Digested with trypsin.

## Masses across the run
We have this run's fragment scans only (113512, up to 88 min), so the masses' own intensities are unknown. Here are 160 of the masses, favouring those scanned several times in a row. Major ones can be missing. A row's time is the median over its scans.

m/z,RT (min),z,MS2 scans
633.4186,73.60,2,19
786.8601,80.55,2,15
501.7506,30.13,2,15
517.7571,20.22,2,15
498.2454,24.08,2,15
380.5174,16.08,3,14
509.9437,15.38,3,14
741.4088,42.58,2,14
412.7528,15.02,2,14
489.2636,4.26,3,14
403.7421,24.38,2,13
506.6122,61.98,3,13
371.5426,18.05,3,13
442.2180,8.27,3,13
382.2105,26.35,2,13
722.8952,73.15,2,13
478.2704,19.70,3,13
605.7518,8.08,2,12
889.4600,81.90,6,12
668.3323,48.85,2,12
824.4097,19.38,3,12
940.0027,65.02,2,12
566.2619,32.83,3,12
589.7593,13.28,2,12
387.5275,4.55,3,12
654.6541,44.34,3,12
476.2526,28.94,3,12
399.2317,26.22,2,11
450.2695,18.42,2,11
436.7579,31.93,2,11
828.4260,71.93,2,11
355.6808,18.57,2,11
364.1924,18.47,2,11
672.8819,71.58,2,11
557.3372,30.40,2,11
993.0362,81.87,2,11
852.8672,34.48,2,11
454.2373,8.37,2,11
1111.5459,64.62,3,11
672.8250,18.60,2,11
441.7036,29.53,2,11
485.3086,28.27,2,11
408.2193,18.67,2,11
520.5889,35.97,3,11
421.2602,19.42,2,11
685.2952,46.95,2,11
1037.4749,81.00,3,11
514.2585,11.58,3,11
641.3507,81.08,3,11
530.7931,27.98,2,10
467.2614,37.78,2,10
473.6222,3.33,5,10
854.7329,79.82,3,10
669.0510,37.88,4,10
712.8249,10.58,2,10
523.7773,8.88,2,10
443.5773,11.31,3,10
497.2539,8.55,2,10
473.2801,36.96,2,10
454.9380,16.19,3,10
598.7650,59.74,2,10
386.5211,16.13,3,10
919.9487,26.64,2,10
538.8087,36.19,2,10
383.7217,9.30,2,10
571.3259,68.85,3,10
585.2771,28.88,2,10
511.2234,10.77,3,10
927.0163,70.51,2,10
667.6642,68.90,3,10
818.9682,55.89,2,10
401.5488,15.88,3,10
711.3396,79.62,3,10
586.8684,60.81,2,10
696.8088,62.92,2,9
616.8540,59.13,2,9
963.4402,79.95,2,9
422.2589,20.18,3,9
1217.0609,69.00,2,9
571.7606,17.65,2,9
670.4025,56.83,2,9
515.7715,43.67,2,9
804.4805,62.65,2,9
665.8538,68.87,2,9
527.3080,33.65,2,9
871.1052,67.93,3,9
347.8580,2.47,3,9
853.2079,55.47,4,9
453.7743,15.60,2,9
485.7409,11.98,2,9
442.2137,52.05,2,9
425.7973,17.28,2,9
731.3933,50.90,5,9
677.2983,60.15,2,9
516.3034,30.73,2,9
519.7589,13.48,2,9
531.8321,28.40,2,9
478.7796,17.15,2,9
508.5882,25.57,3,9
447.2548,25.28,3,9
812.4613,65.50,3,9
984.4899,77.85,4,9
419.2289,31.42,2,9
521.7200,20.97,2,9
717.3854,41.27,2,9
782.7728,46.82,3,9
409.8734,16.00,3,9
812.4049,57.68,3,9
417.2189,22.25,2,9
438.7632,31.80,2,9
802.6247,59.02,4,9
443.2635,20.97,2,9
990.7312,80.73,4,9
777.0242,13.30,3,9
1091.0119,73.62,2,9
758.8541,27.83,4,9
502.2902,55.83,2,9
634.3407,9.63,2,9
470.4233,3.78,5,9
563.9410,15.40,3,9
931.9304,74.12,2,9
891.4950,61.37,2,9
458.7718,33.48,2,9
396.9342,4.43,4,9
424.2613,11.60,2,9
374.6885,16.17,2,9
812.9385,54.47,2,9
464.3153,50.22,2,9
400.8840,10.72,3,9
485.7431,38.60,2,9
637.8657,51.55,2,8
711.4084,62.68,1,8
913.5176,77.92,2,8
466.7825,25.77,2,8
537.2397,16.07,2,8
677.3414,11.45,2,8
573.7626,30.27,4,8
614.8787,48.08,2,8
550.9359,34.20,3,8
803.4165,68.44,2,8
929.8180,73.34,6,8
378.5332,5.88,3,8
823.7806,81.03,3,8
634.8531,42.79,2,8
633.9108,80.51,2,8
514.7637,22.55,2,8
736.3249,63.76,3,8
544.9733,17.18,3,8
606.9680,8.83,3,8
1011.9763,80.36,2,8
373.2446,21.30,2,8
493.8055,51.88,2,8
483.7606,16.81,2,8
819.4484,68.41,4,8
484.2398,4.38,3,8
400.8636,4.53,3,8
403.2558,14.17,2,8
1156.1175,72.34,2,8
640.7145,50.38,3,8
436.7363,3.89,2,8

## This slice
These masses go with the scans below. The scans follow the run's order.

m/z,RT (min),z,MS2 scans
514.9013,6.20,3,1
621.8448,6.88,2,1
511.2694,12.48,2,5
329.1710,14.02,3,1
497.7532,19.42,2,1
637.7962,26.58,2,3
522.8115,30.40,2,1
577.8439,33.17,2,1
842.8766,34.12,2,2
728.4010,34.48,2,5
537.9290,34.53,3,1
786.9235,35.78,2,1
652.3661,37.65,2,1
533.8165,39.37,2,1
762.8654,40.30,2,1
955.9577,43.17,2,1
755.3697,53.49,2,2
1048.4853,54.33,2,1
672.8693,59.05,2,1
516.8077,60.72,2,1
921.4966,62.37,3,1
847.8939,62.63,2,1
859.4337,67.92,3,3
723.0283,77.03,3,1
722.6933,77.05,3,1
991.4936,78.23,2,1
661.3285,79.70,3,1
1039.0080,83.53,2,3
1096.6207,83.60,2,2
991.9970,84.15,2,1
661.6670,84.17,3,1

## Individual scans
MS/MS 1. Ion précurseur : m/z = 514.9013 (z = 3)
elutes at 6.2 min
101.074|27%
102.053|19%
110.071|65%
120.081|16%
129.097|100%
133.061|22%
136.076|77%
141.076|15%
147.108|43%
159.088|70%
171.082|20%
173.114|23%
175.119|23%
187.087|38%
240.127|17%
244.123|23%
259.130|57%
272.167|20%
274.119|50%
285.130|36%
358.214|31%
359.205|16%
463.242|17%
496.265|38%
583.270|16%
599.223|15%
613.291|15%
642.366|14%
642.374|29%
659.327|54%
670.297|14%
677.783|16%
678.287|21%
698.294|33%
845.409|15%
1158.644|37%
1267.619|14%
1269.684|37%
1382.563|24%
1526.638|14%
Suggested sequence: M(ox)AHENVWYSHPR - very high, 98%
Assigned peaks: 136.076 (imm(Y)), 110.071 (imm(H)), 659.327 (y5), 496.265 (y4), 698.294 (b6), 175.119 (y1), 845.409 (y6), 599.223 (b5), 670.297 (a6)

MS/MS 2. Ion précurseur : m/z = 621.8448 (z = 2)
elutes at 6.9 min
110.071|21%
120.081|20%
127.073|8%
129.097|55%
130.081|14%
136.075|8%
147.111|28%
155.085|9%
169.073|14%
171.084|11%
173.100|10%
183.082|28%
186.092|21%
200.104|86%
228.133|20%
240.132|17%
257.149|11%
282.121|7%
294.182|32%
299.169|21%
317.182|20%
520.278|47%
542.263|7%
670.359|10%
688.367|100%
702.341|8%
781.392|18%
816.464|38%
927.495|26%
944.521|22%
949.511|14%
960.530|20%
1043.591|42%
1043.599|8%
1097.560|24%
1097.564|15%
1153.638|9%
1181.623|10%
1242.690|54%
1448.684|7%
Suggested sequence: AQVQKPAPEFK - very high, 99%
Assigned peaks: 688.367 (y6), 200.104 (b2), 1242.690 (precursor), 520.278 (y4), 1043.591 (y9), 816.464 (y7), 294.182 (y2), 147.111 (y1), 927.495 (y8-NH3), 944.521 (y8), 299.169 (b3), 120.081 (imm(F)), 228.133 (int(QV)), 949.511 (b9), 670.359 (y6-H2O), 1153.638 (y10-H2O), 542.263 (int(PAPEF))

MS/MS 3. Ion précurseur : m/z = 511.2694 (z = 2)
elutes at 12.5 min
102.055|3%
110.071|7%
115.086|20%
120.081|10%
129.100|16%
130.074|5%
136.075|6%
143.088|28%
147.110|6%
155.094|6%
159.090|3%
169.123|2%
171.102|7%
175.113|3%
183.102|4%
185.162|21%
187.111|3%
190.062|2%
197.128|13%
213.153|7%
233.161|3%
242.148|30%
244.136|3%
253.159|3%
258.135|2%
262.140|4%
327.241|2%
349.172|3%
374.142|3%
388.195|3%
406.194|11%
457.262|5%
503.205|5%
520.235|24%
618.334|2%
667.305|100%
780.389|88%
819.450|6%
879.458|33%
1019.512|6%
Suggested sequence: AAVIFNGSDK - very high, 99%
Assigned peaks: 667.305 (y6), 780.389 (y7), 879.458 (y8), 242.148 (b3), 520.235 (y5), 115.086 (a2), 406.194 (y4), 120.081 (imm(F)), 503.205 (y5-NH3), 262.140 (y2), 349.172 (y3)

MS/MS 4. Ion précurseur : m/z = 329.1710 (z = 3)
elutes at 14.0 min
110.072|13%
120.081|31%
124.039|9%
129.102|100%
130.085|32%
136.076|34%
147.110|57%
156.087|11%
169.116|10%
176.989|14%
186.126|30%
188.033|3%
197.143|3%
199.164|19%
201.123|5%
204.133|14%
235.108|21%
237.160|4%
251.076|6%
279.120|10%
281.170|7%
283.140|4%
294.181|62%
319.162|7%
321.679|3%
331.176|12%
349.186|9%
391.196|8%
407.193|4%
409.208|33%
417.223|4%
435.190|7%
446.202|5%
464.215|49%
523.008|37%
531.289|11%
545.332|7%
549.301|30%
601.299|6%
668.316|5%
Suggested sequence: GKYDLDFK - very high, 99%
Assigned peaks: 129.102 (y1-H2O), 294.181 (y2), 147.110 (y1), 464.215 (b4), 136.076 (imm(Y)), 409.208 (y3), 130.085 (y1-NH3), 120.081 (imm(F)), 186.126 (b2), 331.176 (b3-H2O), 349.186 (b3), 391.196 (y3-H2O), 319.162 (y5++), 446.202 (b4-H2O), 407.193 (int(KYD))

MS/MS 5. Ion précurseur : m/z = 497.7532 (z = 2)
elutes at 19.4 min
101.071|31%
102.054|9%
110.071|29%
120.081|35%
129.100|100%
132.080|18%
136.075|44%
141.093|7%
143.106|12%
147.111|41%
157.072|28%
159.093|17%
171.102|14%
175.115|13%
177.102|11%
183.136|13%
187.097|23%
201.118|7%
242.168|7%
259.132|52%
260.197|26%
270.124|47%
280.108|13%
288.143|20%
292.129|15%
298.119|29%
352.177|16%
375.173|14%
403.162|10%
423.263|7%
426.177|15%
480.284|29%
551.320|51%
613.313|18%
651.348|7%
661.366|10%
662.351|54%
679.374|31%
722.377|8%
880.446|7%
Suggested sequence: EWQAGYLK - very high, 99%
Assigned peaks: 662.351 (y6-NH3), 551.320 (y5), 136.075 (imm(Y)), 147.111 (y1), 679.374 (y6), 101.071 (imm(Q)), 480.284 (y4), 298.119 (b2-H2O), 260.197 (y2), 159.093 (imm(W)), 292.129 (int(AGY)), 426.177 (b3-H2O), 102.054 (a1), 423.263 (y3)

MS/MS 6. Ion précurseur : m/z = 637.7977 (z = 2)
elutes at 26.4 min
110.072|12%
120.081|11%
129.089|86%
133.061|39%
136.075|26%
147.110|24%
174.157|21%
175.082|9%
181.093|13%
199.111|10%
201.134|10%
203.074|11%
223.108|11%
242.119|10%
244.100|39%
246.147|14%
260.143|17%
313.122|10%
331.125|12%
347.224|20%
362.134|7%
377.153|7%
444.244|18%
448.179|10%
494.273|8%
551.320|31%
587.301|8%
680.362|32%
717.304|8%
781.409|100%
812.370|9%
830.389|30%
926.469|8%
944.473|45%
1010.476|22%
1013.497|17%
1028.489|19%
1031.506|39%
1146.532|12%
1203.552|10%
Suggested sequence: AGDSYTEGFSLK - very high, 99%
Assigned peaks: 781.409 (y7), 944.473 (y8), 1031.506 (y9), 680.362 (y6), 551.320 (y5), 136.075 (imm(Y)), 147.110 (y1), 1013.497 (y9-H2O), 1146.532 (y10), 331.125 (b4), 120.081 (imm(F)), 1203.552 (y11), 926.469 (y8-H2O)

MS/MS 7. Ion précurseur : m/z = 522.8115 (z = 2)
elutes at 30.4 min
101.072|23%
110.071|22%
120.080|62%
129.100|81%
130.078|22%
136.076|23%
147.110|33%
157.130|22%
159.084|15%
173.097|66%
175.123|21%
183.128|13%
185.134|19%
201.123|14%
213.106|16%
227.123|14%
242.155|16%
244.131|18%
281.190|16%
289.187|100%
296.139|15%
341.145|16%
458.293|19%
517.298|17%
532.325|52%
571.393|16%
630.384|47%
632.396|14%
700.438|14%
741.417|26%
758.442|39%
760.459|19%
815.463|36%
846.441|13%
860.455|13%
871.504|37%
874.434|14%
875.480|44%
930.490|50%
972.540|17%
Suggested sequence: TALQIDAALK as its M+1 isotope - high, 85%
Assigned peaks: 630.384 (y6), 758.442 (y7), 741.417 (y7-NH3), 101.072 (imm(Q)), 517.298 (y5)

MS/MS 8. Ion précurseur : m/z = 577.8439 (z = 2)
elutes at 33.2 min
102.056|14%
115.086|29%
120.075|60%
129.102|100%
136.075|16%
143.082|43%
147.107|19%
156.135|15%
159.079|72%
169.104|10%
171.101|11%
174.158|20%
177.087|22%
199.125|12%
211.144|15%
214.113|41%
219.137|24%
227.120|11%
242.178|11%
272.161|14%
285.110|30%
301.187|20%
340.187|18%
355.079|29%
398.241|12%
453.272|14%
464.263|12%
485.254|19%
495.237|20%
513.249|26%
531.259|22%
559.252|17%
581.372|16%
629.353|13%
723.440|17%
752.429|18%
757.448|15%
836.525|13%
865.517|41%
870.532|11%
Suggested sequence: AAAALKPELLGT - very high, 99%
Assigned peaks: 159.079 (y2-H2O), 143.082 (b2), 865.517 (b9), 115.086 (a2), 177.087 (y2), 752.429 (b8), 340.187 (int(PEL)), 757.448 (y7), 102.056 (y1-H2O), 272.161 (y3-H2O), 453.272 (int(PELL)), 629.353 (y6), 398.241 (b5), 870.532 (y8)

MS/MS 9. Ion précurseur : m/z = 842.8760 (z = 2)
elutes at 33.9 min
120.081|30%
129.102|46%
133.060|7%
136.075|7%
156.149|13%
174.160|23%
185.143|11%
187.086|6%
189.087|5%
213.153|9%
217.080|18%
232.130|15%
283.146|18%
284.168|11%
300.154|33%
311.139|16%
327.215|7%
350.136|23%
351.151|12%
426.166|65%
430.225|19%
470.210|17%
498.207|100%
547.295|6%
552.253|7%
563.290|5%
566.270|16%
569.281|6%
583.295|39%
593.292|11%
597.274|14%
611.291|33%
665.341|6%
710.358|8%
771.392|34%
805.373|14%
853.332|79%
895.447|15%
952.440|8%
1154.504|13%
Suggested sequence: SEVDVSDFPDYPADK as its M+1 isotope - high, 90%
Assigned peaks: 129.102 (y1-H2O), 120.081 (imm(F)), 430.225 (y4), 217.080 (b2), 805.373 (y7), 1154.504 (y10), 593.292 (y5), 952.440 (y8), 136.075 (imm(Y)), 189.087 (a2)

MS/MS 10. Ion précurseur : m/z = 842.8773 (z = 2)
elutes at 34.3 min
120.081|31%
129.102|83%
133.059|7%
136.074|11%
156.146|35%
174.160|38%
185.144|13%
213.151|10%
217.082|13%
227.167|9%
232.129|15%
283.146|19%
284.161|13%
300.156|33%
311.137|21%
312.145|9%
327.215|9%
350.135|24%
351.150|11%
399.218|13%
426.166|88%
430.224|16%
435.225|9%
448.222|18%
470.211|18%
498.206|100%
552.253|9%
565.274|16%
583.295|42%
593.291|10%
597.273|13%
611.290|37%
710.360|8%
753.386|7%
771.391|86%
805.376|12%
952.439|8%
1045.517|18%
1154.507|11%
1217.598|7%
Suggested sequence: SEVDVSDFPDYPADK as its M+1 isotope - high, 85%
Assigned peaks: 129.102 (y1-H2O), 120.081 (imm(F)), 430.224 (y4), 217.082 (b2), 805.376 (y7), 1154.507 (y10), 136.074 (imm(Y)), 593.291 (y5), 952.439 (y8)

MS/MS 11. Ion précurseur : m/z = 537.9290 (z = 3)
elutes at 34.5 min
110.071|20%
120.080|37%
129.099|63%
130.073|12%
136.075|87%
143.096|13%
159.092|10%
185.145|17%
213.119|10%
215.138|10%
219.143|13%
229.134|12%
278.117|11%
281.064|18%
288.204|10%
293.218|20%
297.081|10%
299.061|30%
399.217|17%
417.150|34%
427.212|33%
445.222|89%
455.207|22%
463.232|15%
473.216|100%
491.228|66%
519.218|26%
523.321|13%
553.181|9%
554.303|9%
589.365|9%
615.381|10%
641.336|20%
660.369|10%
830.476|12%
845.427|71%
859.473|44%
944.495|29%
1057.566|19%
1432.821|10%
Suggested sequence: GGYM(ox)ELVGFSHEIR as its M+1 isotope - very high, 99%
Assigned peaks: 445.222 (y11+++), 136.075 (imm(Y)), 845.427 (y7), 120.080 (imm(F)), 944.495 (y8), 110.071 (imm(H)), 641.336 (y5), 1057.566 (y9), 278.117 (b3), 288.204 (y2), 554.303 (y4)

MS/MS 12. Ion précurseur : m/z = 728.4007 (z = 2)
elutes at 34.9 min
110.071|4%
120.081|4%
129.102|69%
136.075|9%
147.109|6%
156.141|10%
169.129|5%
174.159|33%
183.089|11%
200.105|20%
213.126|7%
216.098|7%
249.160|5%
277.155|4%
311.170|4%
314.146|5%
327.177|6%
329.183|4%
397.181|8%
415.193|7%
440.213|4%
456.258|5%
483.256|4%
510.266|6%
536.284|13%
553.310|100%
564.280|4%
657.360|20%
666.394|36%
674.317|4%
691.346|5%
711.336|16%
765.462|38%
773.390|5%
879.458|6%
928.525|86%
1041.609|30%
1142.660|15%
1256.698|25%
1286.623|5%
Suggested sequence: AQNTLYVLPPSPR - very high, 99%
Assigned peaks: 553.310 (y5), 928.525 (y8), 765.462 (y7), 666.394 (y6), 1041.609 (y9), 1256.698 (y11), 200.105 (b2), 1142.660 (y10), 536.284 (y5-NH3), 136.075 (imm(Y)), 397.181 (b4-H2O), 216.098 (int(NT)), 415.193 (b4), 510.266 (b5-H2O), 456.258 (y4), 314.146 (b3), 691.346 (b6), 773.390 (b7-NH3), 249.160 (int(LY-CO)), 674.317 (b6-NH3), 311.170 (int(NTL-H2O)), 329.183 (int(NTL)), 277.155 (int(LY))

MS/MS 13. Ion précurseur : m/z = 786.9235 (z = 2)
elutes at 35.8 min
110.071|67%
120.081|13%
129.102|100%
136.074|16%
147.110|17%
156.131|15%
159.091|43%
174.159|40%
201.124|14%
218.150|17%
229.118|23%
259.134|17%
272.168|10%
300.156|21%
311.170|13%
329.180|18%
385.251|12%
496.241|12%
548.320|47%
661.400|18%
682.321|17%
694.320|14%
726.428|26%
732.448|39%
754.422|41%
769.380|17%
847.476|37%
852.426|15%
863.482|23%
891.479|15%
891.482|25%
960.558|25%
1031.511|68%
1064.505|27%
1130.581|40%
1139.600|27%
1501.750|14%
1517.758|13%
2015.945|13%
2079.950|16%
Suggested sequence: LNTLVGQTEQELAR as its M+1 isotope - moderate, 70%
Assigned peaks: 1031.511 (y9), 1130.581 (y10), 726.428 (b7), 329.180 (b3), 311.170 (b3-H2O)

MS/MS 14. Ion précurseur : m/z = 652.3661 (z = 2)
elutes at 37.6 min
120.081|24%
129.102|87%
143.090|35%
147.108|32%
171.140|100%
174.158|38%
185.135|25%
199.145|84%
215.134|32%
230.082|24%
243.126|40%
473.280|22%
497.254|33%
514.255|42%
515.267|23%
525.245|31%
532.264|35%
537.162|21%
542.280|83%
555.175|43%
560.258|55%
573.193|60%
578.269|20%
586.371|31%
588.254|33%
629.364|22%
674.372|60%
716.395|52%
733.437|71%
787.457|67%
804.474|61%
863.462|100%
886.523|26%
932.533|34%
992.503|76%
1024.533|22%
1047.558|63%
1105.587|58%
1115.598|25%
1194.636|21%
Suggested sequence: VVIEFSSPNIAK - high, 90%
Assigned peaks: 863.462 (y8), 129.102 (y1-H2O), 199.145 (b2), 992.503 (y9), 1105.587 (y10), 716.395 (y7), 120.081 (imm(F)), 629.364 (y6)

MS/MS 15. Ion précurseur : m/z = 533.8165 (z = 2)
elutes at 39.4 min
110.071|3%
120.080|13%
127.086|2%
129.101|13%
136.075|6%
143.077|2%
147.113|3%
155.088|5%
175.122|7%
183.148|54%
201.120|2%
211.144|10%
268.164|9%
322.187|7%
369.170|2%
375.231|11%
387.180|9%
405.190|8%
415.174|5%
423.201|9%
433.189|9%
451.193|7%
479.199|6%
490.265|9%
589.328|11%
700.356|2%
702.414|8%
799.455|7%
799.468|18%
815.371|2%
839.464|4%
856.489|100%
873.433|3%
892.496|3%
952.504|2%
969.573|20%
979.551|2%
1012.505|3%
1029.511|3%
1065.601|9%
Suggested sequence: PIGPLVDSLR - very high, 99%
Assigned peaks: 856.489 (y8), 183.148 (a2), 969.573 (y9), 799.468 (y7), 375.231 (y3), 589.328 (y5), 211.144 (b2), 490.265 (y4), 268.164 (b3), 702.414 (y6), 175.122 (y1), 839.464 (y8-NH3), 892.496 (b9)

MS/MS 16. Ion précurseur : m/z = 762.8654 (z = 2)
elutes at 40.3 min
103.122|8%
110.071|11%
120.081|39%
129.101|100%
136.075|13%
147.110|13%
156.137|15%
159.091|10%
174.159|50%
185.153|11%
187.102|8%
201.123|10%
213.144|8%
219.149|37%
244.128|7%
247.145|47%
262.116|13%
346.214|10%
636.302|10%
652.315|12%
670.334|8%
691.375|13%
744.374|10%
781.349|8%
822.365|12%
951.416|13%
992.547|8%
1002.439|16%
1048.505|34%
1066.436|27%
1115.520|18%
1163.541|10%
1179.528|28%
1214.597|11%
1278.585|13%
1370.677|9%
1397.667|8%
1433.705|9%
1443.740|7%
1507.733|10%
Suggested sequence: VFVLDEADNM(ox)LDK - very high, 99%
Assigned peaks: 129.101 (y1-H2O), 247.145 (b2), 120.081 (imm(F)), 219.149 (a2), 1179.528 (y10), 1066.436 (y9), 1115.520 (y10-CH4SO), 1002.439 (y9-CH4SO), 951.416 (y8), 1278.585 (y11), 822.365 (y7), 1214.597 (y11-CH4SO), 346.214 (b3), 636.302 (y5), 244.128 (y2-H2O)

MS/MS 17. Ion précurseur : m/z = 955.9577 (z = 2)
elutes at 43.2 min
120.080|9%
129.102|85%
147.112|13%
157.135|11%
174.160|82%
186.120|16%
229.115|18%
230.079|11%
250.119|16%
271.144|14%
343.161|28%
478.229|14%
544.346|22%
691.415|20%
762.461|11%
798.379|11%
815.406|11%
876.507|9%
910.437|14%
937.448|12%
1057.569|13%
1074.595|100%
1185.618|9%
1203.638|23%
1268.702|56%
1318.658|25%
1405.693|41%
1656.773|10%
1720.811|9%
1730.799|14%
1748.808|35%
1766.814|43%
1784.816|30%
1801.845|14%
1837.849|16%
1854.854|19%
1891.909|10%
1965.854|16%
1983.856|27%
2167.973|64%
Suggested sequence: IDNYSDEPTNAFGQVLK - very high, 99%
Assigned peaks: 1074.595 (y10), 129.102 (y1-H2O), 1405.693 (y13), 343.161 (b3), 1318.658 (y12), 1203.638 (y11), 544.346 (y5), 691.415 (y6), 229.115 (b2), 1057.569 (y10-NH3), 147.112 (y1), 762.461 (y7), 120.080 (imm(F)), 876.507 (y8), 1185.618 (y11-H2O)

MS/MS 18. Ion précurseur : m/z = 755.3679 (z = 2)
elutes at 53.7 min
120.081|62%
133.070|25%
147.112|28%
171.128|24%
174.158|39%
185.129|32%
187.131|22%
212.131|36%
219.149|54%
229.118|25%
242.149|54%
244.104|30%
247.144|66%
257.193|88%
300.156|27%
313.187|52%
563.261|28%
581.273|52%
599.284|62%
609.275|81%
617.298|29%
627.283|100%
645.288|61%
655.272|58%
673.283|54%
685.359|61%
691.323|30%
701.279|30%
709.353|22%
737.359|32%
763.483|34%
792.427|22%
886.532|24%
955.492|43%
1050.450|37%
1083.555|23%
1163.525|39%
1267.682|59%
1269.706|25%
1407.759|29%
Suggested sequence: VFVLDEADNMLDK as its M+1 isotope - moderate, 75%
Assigned peaks: 247.144 (b2), 120.081 (imm(F)), 685.359 (b6-H2O), 219.149 (a2), 1163.525 (y10), 1050.450 (y9), 147.112 (y1)

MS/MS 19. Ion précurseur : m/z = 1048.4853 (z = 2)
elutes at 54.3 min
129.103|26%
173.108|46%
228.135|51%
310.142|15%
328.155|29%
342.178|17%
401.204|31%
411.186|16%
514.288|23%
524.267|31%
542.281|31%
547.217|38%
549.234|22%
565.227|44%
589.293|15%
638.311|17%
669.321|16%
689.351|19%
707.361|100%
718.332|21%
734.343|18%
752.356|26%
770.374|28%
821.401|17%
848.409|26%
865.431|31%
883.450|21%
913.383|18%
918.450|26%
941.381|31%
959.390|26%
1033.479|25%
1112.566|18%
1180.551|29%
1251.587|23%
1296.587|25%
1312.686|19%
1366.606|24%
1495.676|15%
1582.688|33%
Suggested sequence: TALDLSEDAFDSLEENQAK - very high, 99%
Assigned peaks: 1582.688 (y14), 401.204 (b4), 1180.551 (y10), 129.103 (y1-H2O), 918.450 (y8), 1033.479 (y9), 1366.606 (y12), 514.288 (b5), 1251.587 (y11), 718.332 (y6), 589.293 (y5)

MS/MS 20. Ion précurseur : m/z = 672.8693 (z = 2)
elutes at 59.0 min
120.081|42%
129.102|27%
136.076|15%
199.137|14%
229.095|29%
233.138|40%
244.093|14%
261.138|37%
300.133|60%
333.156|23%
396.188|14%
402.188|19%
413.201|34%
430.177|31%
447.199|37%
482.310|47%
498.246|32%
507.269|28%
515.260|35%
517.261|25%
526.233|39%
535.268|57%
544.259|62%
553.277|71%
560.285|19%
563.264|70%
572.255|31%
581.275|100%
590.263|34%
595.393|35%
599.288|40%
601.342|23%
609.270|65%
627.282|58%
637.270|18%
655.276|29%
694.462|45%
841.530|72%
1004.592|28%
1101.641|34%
Suggested sequence: ENPYFVIPLPR - very high, 99%
Assigned peaks: 841.530 (y7), 482.310 (y4), 694.462 (y6), 120.081 (imm(F)), 595.393 (y5), 1101.641 (y9), 1004.592 (y8), 136.076 (imm(Y)), 244.093 (b2)

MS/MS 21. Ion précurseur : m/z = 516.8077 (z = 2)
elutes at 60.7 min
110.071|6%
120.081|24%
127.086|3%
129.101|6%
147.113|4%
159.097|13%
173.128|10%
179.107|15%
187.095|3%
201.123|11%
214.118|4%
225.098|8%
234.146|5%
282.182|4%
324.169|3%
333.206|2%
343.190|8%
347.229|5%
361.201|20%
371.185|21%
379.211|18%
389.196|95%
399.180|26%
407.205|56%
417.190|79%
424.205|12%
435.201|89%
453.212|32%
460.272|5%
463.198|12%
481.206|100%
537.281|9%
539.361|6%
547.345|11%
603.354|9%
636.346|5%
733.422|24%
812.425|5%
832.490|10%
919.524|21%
Suggested sequence: ISVWSLLSK - high, 90%
Assigned peaks: 733.422 (y6), 919.524 (y8), 201.123 (b2), 547.345 (y5), 173.128 (a2), 832.490 (y7), 129.101 (y1-H2O), 234.146 (y2), 460.272 (y8++), 347.229 (y3), 282.182 (b3-H2O), 147.113 (y1)

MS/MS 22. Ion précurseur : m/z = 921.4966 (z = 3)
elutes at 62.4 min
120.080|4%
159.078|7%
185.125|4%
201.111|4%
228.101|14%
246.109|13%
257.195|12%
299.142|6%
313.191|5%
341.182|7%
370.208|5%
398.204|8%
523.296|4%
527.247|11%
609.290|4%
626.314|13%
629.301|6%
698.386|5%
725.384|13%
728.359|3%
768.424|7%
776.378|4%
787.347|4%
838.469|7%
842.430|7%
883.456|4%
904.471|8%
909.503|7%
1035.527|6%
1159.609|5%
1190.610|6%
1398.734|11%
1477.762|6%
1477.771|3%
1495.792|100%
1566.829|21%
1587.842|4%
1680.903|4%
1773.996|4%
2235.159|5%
Suggested sequence: SASIPSNVEVVIAPPAAYLDHAVSLNK - high, 90%
Assigned peaks: 1495.792 (y14), 1566.829 (y15), 228.101 (b3-H2O), 246.109 (b3), 626.314 (int(PSNVEV)), 527.247 (int(PSNVE)), 1398.734 (y13), 398.204 (int(PSNV)), 341.182 (b4-H2O), 159.078 (b2), 1159.609 (y10), 883.456 (y8), 1477.771 (y14-H2O)

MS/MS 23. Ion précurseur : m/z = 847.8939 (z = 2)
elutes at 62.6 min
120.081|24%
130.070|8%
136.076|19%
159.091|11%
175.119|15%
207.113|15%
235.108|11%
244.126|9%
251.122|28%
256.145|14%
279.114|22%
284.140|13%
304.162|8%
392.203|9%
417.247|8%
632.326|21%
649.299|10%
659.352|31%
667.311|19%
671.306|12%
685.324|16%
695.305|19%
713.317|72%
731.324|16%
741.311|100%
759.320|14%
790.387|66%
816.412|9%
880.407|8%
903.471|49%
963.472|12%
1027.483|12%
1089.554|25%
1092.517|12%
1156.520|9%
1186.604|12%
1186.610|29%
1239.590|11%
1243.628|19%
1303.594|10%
Suggested sequence: MFLFEFTM(ox)PTASEK - high, 90%
Assigned peaks: 251.122 (a2), 120.081 (imm(F)), 279.114 (b2), 632.326 (y6), 1092.517 (y10-CH4SO), 1027.483 (y9), 1239.590 (y11-CH4SO), 1303.594 (y11), 392.203 (b3), 1156.520 (y10), 816.412 (y8-CH4SO), 880.407 (y8)

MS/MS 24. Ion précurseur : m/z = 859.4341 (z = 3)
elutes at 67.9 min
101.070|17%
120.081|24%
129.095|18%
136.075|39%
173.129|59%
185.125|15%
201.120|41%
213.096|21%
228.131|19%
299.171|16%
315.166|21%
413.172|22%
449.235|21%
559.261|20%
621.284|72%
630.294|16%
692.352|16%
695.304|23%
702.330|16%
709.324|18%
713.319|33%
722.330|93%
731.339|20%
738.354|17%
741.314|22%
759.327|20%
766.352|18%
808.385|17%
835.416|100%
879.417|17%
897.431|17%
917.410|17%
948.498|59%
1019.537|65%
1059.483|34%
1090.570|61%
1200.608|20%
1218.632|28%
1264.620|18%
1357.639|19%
Suggested sequence: SINPDEAVAYGAAVQAAILTGDQSSK - high, 90%
Assigned peaks: 835.416 (y8), 722.330 (y7), 621.284 (y6), 1019.537 (y10), 1090.570 (y11), 948.498 (y9), 173.129 (a2), 201.120 (b2), 136.075 (imm(Y)), 1218.632 (y12), 315.166 (b3), 449.235 (y4), 897.431 (b9), 879.417 (b9-H2O), 101.070 (imm(Q)), 808.385 (b8-H2O), 299.171 (int(AVQ))

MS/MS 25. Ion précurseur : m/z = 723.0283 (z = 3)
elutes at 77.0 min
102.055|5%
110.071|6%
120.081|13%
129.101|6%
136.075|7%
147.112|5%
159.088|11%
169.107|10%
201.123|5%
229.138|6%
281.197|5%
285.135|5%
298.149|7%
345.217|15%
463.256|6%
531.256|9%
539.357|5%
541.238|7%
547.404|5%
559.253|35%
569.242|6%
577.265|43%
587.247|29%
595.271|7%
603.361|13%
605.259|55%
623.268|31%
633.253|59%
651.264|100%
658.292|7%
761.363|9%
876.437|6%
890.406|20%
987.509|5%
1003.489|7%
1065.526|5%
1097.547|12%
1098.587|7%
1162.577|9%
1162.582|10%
Suggested sequence: HFTFLDEIPAEFDPLM(ox)VK as its M+2 isotope - moderate, 80%; alternatively HFTFLDEIPAEFDP(ox)LMVK as its M+2 isotope - very low, 10%
Too few site-determining ions to place the modification firmly.
Assigned peaks (best match): 890.406 (b7), 120.081 (imm(F)), 1162.582 (y10), 761.363 (b6), 1003.489 (b8), 1098.587 (y10-CH4SO), 129.101 (y1-H2O), 110.071 (imm(H)), 102.055 (imm(E)), 285.135 (b2), 539.357 (y5-CH4SO), 147.112 (y1), 1065.526 (y9)

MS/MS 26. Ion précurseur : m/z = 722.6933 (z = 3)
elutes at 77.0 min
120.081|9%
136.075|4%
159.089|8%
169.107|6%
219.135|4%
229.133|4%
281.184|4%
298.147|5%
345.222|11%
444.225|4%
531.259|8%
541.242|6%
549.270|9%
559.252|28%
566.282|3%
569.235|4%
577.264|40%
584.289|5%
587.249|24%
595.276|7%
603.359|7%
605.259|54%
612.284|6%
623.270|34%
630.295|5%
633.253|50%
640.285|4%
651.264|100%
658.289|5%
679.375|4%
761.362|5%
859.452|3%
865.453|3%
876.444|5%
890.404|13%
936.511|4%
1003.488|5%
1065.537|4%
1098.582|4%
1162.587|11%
Suggested sequence: HFTFLDEIPAEFDPLM(ox)VK as its M+1 isotope - moderate, 75%; alternatively HFTFLDEIPAEFDP(ox)LMVK as its M+1 isotope - very low, 5%
Too few site-determining ions to place the modification firmly.
Assigned peaks (best match): 890.404 (b7), 1162.587 (y10), 120.081 (imm(F)), 603.359 (y5), 761.362 (b6), 1003.488 (b8), 1098.582 (y10-CH4SO), 1065.537 (y9), 865.453 (y7)

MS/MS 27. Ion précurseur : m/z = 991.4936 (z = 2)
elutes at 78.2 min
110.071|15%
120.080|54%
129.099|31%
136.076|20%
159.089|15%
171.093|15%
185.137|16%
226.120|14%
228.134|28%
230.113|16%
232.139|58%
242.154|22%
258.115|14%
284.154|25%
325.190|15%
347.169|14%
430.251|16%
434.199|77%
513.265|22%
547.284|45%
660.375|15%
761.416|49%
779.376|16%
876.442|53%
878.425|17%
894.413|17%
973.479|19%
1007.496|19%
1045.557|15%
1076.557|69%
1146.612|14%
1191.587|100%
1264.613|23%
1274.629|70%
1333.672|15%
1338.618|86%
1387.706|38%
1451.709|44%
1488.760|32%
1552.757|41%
Suggested sequence: STLGATLM(ox)DSLDTLISDGR - very high, 99%
Assigned peaks: 1191.587 (y11), 1338.618 (y12), 434.199 (y4), 1274.629 (y12-CH4SO), 1076.557 (y10), 232.139 (y2), 876.442 (y8), 761.416 (y7), 547.284 (y5), 1451.709 (y13), 1552.757 (y14), 1387.706 (y13-CH4SO), 1488.760 (y14-CH4SO), 513.265 (b6-H2O), 230.113 (int(GAT)), 660.375 (y6), 347.169 (y3)

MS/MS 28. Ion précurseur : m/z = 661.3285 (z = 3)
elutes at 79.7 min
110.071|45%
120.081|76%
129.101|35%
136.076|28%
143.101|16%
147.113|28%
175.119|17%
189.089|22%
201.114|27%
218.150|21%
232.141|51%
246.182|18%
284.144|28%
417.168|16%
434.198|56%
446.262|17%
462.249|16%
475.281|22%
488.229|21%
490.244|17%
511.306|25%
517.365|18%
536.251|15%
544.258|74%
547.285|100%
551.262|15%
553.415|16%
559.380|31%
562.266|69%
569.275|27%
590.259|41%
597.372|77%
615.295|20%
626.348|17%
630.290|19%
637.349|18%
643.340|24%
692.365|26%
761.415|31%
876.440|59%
The same neutral mass as scan 27, in a different charge state. Recurring here: scan 27's y2, y4, y5, y7 and y8.
Suggested sequence: STLGATLM(ox)DSLDTLISDGR - high, 90%
Assigned peaks: 547.285 (y5), 876.440 (y8), 434.198 (y4), 232.141 (y2), 761.415 (y7), 643.340 (y6-NH3), 189.089 (b2), 626.348 (b7-H2O), 175.119 (y1), 417.168 (y4-NH3)

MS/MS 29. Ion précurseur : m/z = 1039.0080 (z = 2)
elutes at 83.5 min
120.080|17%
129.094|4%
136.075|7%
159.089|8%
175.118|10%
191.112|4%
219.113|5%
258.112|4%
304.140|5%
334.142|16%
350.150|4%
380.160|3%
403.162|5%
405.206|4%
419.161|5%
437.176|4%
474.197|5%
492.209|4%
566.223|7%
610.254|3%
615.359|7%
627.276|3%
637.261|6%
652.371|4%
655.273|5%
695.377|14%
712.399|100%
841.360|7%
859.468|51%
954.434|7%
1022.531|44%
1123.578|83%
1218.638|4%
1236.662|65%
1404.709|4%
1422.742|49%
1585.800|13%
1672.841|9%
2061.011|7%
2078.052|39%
Suggested sequence: FADASYWLTYFPPLTER - very high, 99%
Assigned peaks: 712.399 (y6), 1123.578 (y9), 1236.662 (y10), 859.468 (y7), 1422.742 (y11), 1022.531 (y8), 120.080 (imm(F)), 334.142 (b3), 695.377 (y6-NH3), 1585.800 (y12), 175.118 (y1), 1672.841 (y13), 159.089 (imm(W)), 136.075 (imm(Y)), 954.434 (b8), 637.261 (b6-H2O), 655.273 (b6), 219.113 (b2), 474.197 (b5-H2O), 405.206 (y3), 492.209 (b5), 350.150 (int(YW)), 627.276 (a6)

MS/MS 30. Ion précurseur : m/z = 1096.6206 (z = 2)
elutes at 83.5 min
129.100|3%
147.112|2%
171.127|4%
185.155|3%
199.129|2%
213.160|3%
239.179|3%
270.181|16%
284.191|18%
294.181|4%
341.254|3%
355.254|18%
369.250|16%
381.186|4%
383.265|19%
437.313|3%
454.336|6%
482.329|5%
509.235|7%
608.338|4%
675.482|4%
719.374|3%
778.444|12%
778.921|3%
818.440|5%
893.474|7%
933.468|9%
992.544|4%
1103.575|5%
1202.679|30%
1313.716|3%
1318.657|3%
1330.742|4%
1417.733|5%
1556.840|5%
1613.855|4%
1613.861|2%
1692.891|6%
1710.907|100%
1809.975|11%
Suggested sequence: IGLVVPGPEQPLVDGISQVFK - very high, 99%
Assigned peaks: 1710.907 (y16), 1202.679 (y11), 383.265 (b4), 270.181 (int(GLV)), 369.250 (int(GLVV)), 778.444 (y7), 1809.975 (y17), 509.235 (int(PGPEQ)), 893.474 (y8), 1692.891 (y16-H2O), 454.336 (a5), 482.329 (b5), 1556.840 (y14), 608.338 (y5), 1613.855 (y15), 294.181 (y2), 992.544 (y9), 1330.742 (y12), 778.921 (y14++), 1313.716 (y12-NH3), 213.160 (int(LV)), 147.112 (y1)

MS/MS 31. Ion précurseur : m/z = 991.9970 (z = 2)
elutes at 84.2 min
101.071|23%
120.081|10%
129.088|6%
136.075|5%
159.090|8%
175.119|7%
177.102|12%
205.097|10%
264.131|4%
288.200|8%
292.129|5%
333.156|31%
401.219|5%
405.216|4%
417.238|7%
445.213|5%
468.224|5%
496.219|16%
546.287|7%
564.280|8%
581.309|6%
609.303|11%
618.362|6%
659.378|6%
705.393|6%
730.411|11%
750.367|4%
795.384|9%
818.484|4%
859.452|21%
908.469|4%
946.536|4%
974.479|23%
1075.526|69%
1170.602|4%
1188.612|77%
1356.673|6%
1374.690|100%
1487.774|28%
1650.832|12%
Suggested sequence: GFQYLWLTDEALEELR - very high, 99%
Assigned peaks: 1374.690 (y11), 1188.612 (y10), 1075.526 (y9), 333.156 (b3), 1487.774 (y12), 974.479 (y8), 101.071 (imm(Q)), 859.452 (y7), 496.219 (b4), 1650.832 (y13), 177.102 (a2), 730.411 (y6), 609.303 (b5), 205.097 (b2), 120.081 (imm(F)), 795.384 (b6), 288.200 (y2), 159.090 (imm(W)), 546.287 (y4), 175.119 (y1), 581.309 (a5), 659.378 (y5), 1356.673 (y11-H2O), 401.219 (int(WLT)), 468.224 (a4), 136.075 (imm(Y)), 292.129 (int(QY)), 1170.602 (y10-H2O), 908.469 (b7), 405.216 (int(QYL))

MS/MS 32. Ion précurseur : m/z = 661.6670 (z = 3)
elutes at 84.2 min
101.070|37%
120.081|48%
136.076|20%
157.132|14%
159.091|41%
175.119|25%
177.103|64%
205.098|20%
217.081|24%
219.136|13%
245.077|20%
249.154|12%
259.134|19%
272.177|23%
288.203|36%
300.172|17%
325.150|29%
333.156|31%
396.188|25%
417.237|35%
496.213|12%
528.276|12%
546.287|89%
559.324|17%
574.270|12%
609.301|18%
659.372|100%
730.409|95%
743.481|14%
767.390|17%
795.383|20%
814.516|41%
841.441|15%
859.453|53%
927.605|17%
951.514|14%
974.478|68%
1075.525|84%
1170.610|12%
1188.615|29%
Same neutral mass as scan 31, at another charge and at about the same time. The peaks in common include that scan's y2, y4, y5, y6, y7, y8, y9 and y10.
Suggested sequence: GFQYLWLTDEALEELR - very high, 99%
Assigned peaks: 659.372 (y5), 730.409 (y6), 546.287 (y4), 1075.525 (y9), 974.478 (y8), 177.103 (a2), 859.453 (y7), 120.081 (imm(F)), 159.091 (imm(W)), 101.070 (imm(Q)), 288.203 (y2), 333.156 (b3), 1188.615 (y10), 175.119 (y1), 217.081 (int(TD)), 272.177 (int(LW-CO)), 205.098 (b2), 245.077 (int(DE)), 795.383 (b6), 136.076 (imm(Y)), 609.301 (b5), 767.390 (a6), 300.172 (int(LW)), 841.441 (y7-H2O), 528.276 (y4-H2O), 1170.610 (y10-H2O)

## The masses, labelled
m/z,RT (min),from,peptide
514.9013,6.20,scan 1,M(ox)AHENVWYSHPR
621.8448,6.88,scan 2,AQVQKPAPEFK
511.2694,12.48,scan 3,AAVIFNGSDK
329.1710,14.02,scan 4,GKYDLDFK
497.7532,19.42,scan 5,EWQAGYLK
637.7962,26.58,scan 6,AGDSYTEGFSLK
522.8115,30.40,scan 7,TALQIDAALK as its M+1 isotope
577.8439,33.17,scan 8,AAAALKPELLGT
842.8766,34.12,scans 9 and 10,SEVDVSDFPDYPADK as its M+1 isotope
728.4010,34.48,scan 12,AQNTLYVLPPSPR
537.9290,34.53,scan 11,GGYM(ox)ELVGFSHEIR as its M+1 isotope
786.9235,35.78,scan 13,LNTLVGQTEQELAR as its M+1 isotope (uncertain)
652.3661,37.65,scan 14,VVIEFSSPNIAK
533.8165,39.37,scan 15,PIGPLVDSLR
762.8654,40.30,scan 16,VFVLDEADNM(ox)LDK
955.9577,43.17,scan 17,IDNYSDEPTNAFGQVLK
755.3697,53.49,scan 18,VFVLDEADNMLDK as its M+1 isotope (uncertain)
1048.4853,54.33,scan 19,TALDLSEDAFDSLEENQAK
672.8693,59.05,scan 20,ENPYFVIPLPR
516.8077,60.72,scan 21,ISVWSLLSK
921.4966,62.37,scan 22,SASIPSNVEVVIAPPAAYLDHAVSLNK
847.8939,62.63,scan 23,MFLFEFTM(ox)PTASEK
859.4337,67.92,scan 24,SINPDEAVAYGAAVQAAILTGDQSSK
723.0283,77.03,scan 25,HFTFLDEIPAEFDPLM(ox)VK as its M+2 isotope (site uncertain)
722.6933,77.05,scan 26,HFTFLDEIPAEFDPLM(ox)VK as its M+1 isotope (site uncertain)
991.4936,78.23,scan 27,STLGATLM(ox)DSLDTLISDGR
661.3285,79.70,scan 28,STLGATLM(ox)DSLDTLISDGR
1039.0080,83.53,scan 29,FADASYWLTYFPPLTER
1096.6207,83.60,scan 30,IGLVVPGPEQPLVDGISQVFK
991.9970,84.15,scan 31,GFQYLWLTDEALEELR
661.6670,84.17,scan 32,GFQYLWLTDEALEELR